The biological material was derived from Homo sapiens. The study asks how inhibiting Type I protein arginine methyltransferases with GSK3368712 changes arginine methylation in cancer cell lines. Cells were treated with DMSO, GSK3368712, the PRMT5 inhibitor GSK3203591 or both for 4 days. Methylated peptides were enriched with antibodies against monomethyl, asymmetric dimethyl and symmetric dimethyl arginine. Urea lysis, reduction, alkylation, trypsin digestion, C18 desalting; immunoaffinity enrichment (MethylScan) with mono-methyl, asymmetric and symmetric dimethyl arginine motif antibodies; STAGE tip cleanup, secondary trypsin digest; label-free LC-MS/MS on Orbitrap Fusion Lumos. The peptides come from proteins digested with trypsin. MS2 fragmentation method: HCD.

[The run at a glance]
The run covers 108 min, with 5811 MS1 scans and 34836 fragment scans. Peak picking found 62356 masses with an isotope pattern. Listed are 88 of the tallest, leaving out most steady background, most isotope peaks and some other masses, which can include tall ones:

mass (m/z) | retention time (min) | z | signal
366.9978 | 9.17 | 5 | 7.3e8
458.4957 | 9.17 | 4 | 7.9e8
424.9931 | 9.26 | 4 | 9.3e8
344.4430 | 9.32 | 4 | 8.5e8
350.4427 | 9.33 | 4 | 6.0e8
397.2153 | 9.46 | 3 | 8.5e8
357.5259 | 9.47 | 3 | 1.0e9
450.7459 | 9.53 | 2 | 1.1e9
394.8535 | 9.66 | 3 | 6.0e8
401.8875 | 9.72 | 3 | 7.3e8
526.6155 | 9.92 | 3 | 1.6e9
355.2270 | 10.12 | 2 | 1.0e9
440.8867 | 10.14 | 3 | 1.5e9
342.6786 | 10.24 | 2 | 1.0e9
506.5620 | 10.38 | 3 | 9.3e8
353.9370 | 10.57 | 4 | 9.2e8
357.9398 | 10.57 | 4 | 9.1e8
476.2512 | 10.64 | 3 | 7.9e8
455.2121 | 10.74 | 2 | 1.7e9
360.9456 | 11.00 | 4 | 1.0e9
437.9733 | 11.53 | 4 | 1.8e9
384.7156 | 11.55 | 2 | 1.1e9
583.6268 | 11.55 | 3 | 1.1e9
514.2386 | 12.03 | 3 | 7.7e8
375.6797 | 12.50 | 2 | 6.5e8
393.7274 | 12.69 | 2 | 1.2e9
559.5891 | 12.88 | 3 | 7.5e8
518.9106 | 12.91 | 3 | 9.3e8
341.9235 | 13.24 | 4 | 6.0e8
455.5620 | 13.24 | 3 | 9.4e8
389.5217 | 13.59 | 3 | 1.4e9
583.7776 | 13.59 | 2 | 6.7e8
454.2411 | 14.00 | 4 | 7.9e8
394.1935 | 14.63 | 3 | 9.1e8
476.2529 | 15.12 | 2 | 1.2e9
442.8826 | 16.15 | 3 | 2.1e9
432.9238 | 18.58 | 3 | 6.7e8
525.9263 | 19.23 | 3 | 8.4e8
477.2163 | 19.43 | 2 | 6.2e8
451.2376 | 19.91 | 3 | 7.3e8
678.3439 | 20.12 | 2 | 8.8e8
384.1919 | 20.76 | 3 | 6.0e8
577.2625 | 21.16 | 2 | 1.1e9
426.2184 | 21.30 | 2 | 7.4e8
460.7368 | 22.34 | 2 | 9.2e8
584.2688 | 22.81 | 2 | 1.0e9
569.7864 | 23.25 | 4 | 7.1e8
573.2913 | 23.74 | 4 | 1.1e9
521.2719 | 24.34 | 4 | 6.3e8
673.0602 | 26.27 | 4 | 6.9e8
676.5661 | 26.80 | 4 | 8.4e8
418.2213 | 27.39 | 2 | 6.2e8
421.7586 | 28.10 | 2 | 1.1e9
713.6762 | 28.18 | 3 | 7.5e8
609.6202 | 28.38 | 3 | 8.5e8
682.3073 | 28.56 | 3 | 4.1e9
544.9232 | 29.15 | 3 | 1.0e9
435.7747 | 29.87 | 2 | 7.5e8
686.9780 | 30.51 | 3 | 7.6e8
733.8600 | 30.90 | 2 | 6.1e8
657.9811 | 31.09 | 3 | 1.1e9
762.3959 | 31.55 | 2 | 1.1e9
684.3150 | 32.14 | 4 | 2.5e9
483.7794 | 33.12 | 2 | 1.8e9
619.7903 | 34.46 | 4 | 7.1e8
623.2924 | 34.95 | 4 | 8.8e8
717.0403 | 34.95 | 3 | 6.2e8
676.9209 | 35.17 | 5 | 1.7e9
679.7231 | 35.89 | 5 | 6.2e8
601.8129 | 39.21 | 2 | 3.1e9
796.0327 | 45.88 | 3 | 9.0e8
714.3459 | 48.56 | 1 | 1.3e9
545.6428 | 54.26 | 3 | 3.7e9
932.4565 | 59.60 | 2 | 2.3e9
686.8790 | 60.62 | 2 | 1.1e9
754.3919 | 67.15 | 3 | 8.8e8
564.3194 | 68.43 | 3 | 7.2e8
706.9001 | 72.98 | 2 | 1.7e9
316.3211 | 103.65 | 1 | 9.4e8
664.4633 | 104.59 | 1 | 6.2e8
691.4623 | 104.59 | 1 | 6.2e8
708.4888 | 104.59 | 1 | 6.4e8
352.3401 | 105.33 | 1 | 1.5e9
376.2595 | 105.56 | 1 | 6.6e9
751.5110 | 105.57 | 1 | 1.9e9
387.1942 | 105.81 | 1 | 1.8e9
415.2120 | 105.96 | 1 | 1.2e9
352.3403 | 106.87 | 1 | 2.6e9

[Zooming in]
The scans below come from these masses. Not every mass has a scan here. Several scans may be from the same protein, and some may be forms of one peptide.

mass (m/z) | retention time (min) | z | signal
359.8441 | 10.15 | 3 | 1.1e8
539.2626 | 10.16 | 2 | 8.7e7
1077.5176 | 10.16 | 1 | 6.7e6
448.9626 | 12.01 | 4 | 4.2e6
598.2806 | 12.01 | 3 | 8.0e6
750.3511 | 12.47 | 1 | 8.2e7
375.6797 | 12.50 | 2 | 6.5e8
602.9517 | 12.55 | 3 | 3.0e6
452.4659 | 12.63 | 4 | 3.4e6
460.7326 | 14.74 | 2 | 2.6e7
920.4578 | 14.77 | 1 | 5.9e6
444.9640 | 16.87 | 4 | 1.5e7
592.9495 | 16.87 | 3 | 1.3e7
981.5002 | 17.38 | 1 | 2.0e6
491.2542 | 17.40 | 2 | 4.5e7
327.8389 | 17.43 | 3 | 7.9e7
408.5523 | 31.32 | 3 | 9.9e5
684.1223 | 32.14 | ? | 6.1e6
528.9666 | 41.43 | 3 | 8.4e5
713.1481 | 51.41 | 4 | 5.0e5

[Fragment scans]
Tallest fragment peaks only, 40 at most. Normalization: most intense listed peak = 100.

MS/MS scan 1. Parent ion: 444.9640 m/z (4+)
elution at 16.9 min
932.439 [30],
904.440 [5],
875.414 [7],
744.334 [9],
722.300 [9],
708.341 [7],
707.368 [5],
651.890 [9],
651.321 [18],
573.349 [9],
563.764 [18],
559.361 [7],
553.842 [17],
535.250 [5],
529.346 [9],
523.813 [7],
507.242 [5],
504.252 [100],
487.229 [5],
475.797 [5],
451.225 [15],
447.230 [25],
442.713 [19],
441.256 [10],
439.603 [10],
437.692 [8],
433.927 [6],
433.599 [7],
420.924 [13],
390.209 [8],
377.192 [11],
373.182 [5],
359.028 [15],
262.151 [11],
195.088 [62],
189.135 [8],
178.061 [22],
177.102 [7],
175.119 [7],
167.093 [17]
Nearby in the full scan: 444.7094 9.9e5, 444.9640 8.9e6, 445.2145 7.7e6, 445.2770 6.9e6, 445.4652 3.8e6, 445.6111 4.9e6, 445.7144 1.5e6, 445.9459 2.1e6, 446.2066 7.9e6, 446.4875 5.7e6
First choice: GHPIPHGGMQGGFGGQSR
Confidence: 0.99
Peak assignments: 175.119 y1, 262.151 y2, 390.209 y3, 447.230 y4, 504.252 y5, 651.321 y6, 708.341 y7, 195.088 b2, 377.192 b8++, 442.713 b9++, 535.250 b11++, 563.764 b12++, 373.182 y3-NH3, 487.229 y5-NH3, 875.414 y9-H2O, 167.093 a2

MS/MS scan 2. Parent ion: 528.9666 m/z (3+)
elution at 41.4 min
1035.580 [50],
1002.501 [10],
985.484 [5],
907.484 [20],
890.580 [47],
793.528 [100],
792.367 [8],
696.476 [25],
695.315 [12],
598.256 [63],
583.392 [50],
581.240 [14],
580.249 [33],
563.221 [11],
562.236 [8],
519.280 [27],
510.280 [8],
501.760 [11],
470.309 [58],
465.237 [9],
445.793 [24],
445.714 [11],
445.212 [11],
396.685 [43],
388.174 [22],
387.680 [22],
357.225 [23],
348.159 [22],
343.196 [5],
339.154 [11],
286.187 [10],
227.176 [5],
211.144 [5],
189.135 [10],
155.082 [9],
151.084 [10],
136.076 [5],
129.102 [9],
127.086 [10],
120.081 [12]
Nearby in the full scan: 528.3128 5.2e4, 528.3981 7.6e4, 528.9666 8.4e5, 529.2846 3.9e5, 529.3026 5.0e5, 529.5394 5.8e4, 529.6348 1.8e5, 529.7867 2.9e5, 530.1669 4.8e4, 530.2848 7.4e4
First choice: QHSSTGPPPLLLAPR(me)
Confidence: 0.99
Peak assignments: 189.135 y1, 286.187 y2, 357.225 y3, 470.309 y4, 583.392 y5, 696.476 y6, 793.528 y7, 890.580 y8, 445.793 y8++, 598.256 b6, 695.315 b7, 348.159 b7++, 792.367 b8, 396.685 b8++, 445.212 b9++, 1002.501 b10, 580.249 b6-H2O, 339.154 b7-H2O++, 387.680 b8-H2O++, 388.174 b8-NH3++, 127.086 internal GP-CO, 155.082 internal GP, 211.144 internal PL, 227.176 internal LL, 445.714 b9++ 13C

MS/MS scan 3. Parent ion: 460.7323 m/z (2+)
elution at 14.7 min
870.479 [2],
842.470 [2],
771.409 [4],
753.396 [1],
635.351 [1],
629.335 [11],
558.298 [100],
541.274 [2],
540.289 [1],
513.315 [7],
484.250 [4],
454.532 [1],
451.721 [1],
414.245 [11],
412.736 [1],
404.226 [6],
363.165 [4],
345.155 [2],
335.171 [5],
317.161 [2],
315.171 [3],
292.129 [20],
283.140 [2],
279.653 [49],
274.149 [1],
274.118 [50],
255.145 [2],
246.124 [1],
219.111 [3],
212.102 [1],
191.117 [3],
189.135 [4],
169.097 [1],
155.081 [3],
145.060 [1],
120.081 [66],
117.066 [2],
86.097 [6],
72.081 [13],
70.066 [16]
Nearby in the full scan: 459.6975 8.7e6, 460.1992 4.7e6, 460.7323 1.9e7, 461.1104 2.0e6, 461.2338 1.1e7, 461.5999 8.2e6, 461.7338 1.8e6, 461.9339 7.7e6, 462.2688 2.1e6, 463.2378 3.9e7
First choice: GSFAPGGASR(me)
Confidence: 0.99
Peak assignments: 189.135 y1, 404.226 y4, 558.298 y6, 279.653 y6++, 629.335 y7, 315.171 y7++, 145.060 b2, 292.129 b3, 363.165 b4, 540.289 y6-H2O, 541.274 y6-NH3, 274.118 b3-H2O, 345.155 b4-H2O, 117.066 a2, 335.171 a4, 155.081 internal PG, 169.097 internal AP, 191.117 internal FA-CO, 212.102 internal PGG, 219.111 internal FA, 283.140 internal APGG, 70.066 immonium P, 120.081 immonium F

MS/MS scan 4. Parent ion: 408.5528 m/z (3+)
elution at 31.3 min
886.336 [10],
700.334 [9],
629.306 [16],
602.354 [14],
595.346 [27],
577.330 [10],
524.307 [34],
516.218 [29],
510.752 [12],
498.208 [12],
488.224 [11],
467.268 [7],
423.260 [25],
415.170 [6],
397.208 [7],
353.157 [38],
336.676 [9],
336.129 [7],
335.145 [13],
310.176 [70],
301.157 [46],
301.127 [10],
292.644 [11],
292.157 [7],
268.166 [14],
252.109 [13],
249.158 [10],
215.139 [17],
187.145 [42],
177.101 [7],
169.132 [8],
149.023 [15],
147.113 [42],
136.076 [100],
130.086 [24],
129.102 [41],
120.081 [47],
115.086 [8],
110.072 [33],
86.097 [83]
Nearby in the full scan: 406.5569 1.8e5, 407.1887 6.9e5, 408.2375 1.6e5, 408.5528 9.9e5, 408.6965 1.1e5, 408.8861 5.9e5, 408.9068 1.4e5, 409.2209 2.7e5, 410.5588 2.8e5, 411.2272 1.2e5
First choice: TNHYLATLYK
Confidence: 0.99
Peak assignments: 147.113 y1, 310.176 y2, 423.260 y3, 524.307 y4, 595.346 y5, 353.157 b3, 516.218 b4, 629.306 b5, 700.334 b6, 129.102 y1-H2O, 130.086 y1-NH3, 577.330 y5-H2O, 335.145 b3-H2O, 336.129 b3-NH3, 498.208 b4-H2O, 488.224 a4, 187.145 internal TL-CO, 215.139 internal TL, 252.109 internal NH, 301.127 internal HY, 415.170 internal NHY, 86.097 immonium L/I, 110.072 immonium H, 136.076 immonium Y

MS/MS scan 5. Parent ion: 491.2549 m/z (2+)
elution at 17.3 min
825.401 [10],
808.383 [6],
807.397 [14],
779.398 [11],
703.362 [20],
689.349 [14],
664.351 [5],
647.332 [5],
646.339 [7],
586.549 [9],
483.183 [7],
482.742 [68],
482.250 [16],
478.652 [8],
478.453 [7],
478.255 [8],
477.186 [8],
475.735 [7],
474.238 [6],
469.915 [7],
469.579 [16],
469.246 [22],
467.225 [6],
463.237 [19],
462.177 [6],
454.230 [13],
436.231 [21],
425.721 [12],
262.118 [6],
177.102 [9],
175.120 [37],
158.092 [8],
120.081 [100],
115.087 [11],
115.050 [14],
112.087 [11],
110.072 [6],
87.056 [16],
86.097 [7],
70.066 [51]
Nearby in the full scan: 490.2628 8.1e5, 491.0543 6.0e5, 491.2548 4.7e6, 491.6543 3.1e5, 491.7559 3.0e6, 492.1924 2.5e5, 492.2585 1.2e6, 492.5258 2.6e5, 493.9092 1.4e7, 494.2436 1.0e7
First choice: GGFGGR(me)GGFR
Confidence: 0.90
Peak assignments: 175.120 y1, 436.231 y4, 115.050 b2, 262.118 b3, 807.397 b9, 158.092 y1-NH3, 646.339 y6-NH3, 703.362 y7-NH3, 425.721 y8-NH3++, 454.230 y9-NH3++, 87.056 a2, 779.398 a9, 482.250 prec-H2O++, 482.742 prec-NH3++, 112.087 immonium R-NH3, 120.081 immonium F

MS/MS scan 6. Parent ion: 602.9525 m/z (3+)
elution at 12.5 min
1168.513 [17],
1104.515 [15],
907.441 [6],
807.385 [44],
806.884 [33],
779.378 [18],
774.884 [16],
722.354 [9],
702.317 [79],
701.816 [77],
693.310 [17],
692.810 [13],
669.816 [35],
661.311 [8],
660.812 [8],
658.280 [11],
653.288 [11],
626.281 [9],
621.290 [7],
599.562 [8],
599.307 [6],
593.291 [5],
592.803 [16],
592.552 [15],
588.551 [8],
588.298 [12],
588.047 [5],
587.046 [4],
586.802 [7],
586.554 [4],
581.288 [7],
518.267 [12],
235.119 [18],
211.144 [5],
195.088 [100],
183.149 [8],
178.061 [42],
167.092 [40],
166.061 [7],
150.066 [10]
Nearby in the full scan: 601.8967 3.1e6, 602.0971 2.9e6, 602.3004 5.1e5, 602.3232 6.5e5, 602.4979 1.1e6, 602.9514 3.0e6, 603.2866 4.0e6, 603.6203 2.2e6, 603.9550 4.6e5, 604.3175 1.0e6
First choice: GHPIPHGGM(ox)QGGFGGQSR(me)
Confidence: 0.99
Peak assignments: 518.267 y5, 722.354 y7, 779.378 y8, 907.441 y9, 1168.513 y12, 653.288 y13++, 701.816 y14++, 806.884 y16++, 195.088 b2, 702.317 b15++, 1104.515 y12-CH4SO, 621.290 y13-CH4SO++, 669.816 y14-CH4SO++, 692.810 y14-H2O++, 774.884 y16-CH4SO++, 693.310 b15-H2O++, 167.092 a2, 183.149 internal PI-CO, 211.144 internal PI, 235.119 internal HP, 807.385 y16++ 13C

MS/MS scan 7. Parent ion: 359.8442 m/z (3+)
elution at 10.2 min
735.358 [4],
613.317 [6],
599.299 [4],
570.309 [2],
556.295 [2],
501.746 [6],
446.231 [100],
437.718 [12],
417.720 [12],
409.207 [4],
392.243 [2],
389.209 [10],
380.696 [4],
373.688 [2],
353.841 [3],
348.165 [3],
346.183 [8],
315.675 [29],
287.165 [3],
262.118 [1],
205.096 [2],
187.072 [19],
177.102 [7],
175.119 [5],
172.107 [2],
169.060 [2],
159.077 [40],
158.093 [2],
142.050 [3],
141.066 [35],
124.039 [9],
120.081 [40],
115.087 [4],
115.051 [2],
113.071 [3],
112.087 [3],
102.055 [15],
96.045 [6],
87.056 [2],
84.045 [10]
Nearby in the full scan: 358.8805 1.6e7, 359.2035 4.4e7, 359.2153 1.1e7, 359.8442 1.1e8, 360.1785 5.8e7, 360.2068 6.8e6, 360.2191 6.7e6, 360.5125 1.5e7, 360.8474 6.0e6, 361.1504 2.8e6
First choice: GEGGFGGR(me)GGGR
Confidence: 0.99
Peak assignments: 175.119 y1, 346.183 y4, 287.165 y6++, 315.675 y7++, 389.209 y8++, 417.720 y9++, 446.231 y10++, 187.072 b2, 158.093 y1-NH3, 556.295 y6-NH3, 613.317 y7-NH3, 380.696 y8-NH3++, 409.207 y9-NH3++, 437.718 y10-NH3++, 501.746 y11-H2O++, 169.060 b2-H2O, 159.077 a2, 353.841 prec-H2O+++, 87.056 internal GG-CO, 115.051 internal GG, 177.102 internal GF-CO, 205.096 internal GF, 262.118 internal GGF, 84.045 immonium E-H2O, 102.055 immonium E, 112.087 immonium R-NH3, 120.081 immonium F

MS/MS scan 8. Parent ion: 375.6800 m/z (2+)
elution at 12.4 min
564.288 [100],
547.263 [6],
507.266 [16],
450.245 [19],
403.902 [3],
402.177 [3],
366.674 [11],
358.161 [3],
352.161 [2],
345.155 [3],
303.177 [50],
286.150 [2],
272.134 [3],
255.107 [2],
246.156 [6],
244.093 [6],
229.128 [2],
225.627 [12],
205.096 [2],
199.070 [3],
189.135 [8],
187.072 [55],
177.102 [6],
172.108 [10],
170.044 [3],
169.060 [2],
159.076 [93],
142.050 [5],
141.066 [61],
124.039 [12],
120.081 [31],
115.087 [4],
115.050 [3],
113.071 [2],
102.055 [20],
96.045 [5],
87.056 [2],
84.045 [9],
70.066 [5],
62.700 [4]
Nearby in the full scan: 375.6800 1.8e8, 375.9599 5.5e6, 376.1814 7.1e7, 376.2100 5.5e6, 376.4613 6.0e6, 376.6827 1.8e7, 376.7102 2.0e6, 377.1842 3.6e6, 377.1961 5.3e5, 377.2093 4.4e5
First choice: GEGGFGGR(me)
Confidence: 0.99
Peak assignments: 189.135 y1, 246.156 y2, 303.177 y3, 450.245 y4, 225.627 y4++, 507.266 y5, 564.288 y6, 187.072 b2, 244.093 b3, 172.108 y1-NH3, 229.128 y2-NH3, 286.150 y3-NH3, 547.263 y6-NH3, 169.060 b2-H2O, 159.076 a2, 366.674 prec-H2O++, 87.056 internal GG-CO, 115.050 internal GG, 177.102 internal GF-CO, 205.096 internal GF, 84.045 immonium E-H2O, 102.055 immonium E, 120.081 immonium F

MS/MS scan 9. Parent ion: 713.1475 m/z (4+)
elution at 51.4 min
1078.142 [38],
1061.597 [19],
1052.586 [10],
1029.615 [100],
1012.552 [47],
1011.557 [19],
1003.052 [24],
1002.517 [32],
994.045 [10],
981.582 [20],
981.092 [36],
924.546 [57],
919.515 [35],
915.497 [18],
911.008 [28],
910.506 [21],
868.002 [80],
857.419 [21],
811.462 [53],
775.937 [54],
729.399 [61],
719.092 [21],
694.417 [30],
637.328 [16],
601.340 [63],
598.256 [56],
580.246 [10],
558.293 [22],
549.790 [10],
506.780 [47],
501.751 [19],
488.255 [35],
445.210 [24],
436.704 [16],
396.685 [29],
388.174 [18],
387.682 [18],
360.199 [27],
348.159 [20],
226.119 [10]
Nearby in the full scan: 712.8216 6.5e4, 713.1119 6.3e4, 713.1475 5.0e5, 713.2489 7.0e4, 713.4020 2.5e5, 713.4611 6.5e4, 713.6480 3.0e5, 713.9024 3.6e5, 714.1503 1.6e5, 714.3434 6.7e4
Against scan 2, this peptide measures about 1264.68 Da heavier. Shared peaks include that scan's b6, b7++, b8++ and b9++. Shifted by that mass, divided by the ion's charge: that scan's y8++ to 1078.142 (y20++ here).
First choice: QHSSTGPPPLLLAPR(me2)ASVPSVQIQGQR
Confidence: 0.85
Runners-up: something else 0.15
Peak assignments: 360.199 y3, 488.255 y4, 601.340 y5, 729.399 y6, 915.497 y8, 1012.552 y9, 506.780 y9++, 775.937 y14++, 811.462 y15++, 868.002 y16++, 924.546 y17++, 981.092 y18++, 1029.615 y19++, 1078.142 y20++, 719.092 y20+++, 598.256 b6, 348.159 b7++, 396.685 b8++, 445.210 b9++, 501.751 b10++, 558.293 b11++, 919.515 b18++, 1011.557 b20++, 580.246 b6-H2O, 387.682 b8-H2O++, 388.174 b8-NH3++, 436.704 b9-NH3++, 549.790 b11-NH3++, 910.506 b18-H2O++, 911.008 b18-NH3++, 1003.052 b20-NH3++, 1052.586 b21-NH3++

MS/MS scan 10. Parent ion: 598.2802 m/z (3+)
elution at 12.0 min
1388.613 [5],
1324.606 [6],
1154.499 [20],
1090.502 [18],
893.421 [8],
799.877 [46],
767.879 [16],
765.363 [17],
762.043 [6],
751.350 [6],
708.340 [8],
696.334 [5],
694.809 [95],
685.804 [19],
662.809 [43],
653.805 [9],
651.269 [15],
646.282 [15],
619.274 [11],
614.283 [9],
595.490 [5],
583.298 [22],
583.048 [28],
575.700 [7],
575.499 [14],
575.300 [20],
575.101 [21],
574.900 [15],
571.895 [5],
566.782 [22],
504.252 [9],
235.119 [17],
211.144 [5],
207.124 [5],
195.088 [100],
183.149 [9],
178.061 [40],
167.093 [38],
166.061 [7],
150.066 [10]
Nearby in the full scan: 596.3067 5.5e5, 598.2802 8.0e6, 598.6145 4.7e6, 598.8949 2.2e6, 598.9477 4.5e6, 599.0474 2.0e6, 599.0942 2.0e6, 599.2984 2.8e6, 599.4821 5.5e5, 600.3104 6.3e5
Relative to scan 6, this peptide measures about 14.02 Da lighter. Recurring here: scan 6's b2. Shifted by that mass: that scan's y5 to 504.252, y7 to 708.340, y8 to 765.363, y9 to 893.421, y12 to 1154.499.
First choice: GHPIPHGGM(ox)QGGFGGQSR
Confidence: 0.99
Peak assignments: 504.252 y5, 708.340 y7, 765.363 y8, 893.421 y9, 1154.499 y12, 646.282 y13++, 1388.613 y14, 694.809 y14++, 751.350 y15++, 799.877 y16++, 195.088 b2, 1090.502 y12-CH4SO, 614.283 y13-CH4SO++, 1324.606 y14-CH4SO, 662.809 y14-CH4SO++, 685.804 y14-H2O++, 767.879 y16-CH4SO++, 167.093 a2, 183.149 internal PI-CO, 207.124 internal HP-CO, 211.144 internal PI, 235.119 internal HP

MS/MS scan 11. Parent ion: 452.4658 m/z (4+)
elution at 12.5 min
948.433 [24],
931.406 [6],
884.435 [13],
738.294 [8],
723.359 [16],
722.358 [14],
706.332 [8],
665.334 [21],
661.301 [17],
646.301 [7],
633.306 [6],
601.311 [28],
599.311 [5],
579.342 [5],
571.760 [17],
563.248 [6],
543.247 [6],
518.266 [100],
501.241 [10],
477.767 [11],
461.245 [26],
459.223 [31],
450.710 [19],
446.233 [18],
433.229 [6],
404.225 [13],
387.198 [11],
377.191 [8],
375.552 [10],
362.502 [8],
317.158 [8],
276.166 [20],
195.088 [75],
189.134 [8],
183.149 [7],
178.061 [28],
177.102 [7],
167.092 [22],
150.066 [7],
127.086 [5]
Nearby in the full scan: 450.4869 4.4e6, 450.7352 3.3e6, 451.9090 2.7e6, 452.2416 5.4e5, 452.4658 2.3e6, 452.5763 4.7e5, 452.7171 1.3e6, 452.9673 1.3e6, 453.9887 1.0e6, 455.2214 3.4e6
The same neutral mass as scan 6, at another charge and at about the same time. The peaks in common include scan 6's b2, y5 and y7.
First choice: GHPIPHGGM(ox)QGGFGGQSR(me)
Confidence: 0.99
Peak assignments: 189.134 y1, 276.166 y2, 404.225 y3, 461.245 y4, 518.266 y5, 665.334 y6, 722.358 y7, 195.088 b2, 377.191 b8++, 450.710 b9++, 543.247 b11++, 362.502 b11+++, 571.760 b12++, 387.198 y3-NH3, 501.241 y5-NH3, 563.248 b12-NH3++, 167.092 a2

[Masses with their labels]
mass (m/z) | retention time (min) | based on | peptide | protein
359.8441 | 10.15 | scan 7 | GEGGFGGR(me)GGGR | NCL
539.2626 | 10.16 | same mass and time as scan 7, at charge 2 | GEGGFGGR(me)GGGR | NCL
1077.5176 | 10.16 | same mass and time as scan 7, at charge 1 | GEGGFGGR(me)GGGR | NCL
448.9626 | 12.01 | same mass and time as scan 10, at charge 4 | GHPIPHGGM(ox)QGGFGGQSR | SAFB
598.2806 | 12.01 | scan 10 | GHPIPHGGM(ox)QGGFGGQSR | SAFB
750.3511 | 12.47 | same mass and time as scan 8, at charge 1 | GEGGFGGR(me) | NCL
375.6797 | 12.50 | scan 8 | GEGGFGGR(me) | NCL
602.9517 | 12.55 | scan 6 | GHPIPHGGM(ox)QGGFGGQSR(me) | SAFB
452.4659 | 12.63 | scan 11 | GHPIPHGGM(ox)QGGFGGQSR(me) | SAFB
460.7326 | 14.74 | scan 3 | GSFAPGGASR(me) | SAFB
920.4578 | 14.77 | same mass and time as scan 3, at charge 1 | GSFAPGGASR(me) | SAFB
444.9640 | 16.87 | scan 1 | GHPIPHGGMQGGFGGQSR | SAFB
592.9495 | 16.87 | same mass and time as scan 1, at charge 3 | GHPIPHGGMQGGFGGQSR | SAFB
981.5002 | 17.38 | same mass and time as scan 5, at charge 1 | GGFGGR(me)GGFR | NCL
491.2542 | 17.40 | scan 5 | GGFGGR(me)GGFR | NCL
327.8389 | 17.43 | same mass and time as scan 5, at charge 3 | GGFGGR(me)GGFR | NCL
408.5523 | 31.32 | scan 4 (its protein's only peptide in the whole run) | TNHYLATLYK | PDE7A (rests on one peptide)
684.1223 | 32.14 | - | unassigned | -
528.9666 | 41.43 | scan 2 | QHSSTGPPPLLLAPR(me) | GATAD2A
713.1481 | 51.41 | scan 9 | QHSSTGPPPLLLAPR(me2)ASVPSVQIQGQR | GATAD2A

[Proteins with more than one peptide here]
- Scans 1, 3, 6, 10 and 11: 2 peptides of Scaffold attachment factor B1 (SAFB, Q15424). These scans cover residues 875-902 of its 915 residues.
- Scans 2 and 9: 2 peptides of Transcriptional repressor p66-alpha (GATAD2A, Q86YP4). These scans cover residues 259-285 of its 633 residues.
- Scans 5, 7 and 8: 3 peptides of Nucleolin (NCL, P19338). These scans cover residues 649-660 and 682-691 of its 710 residues.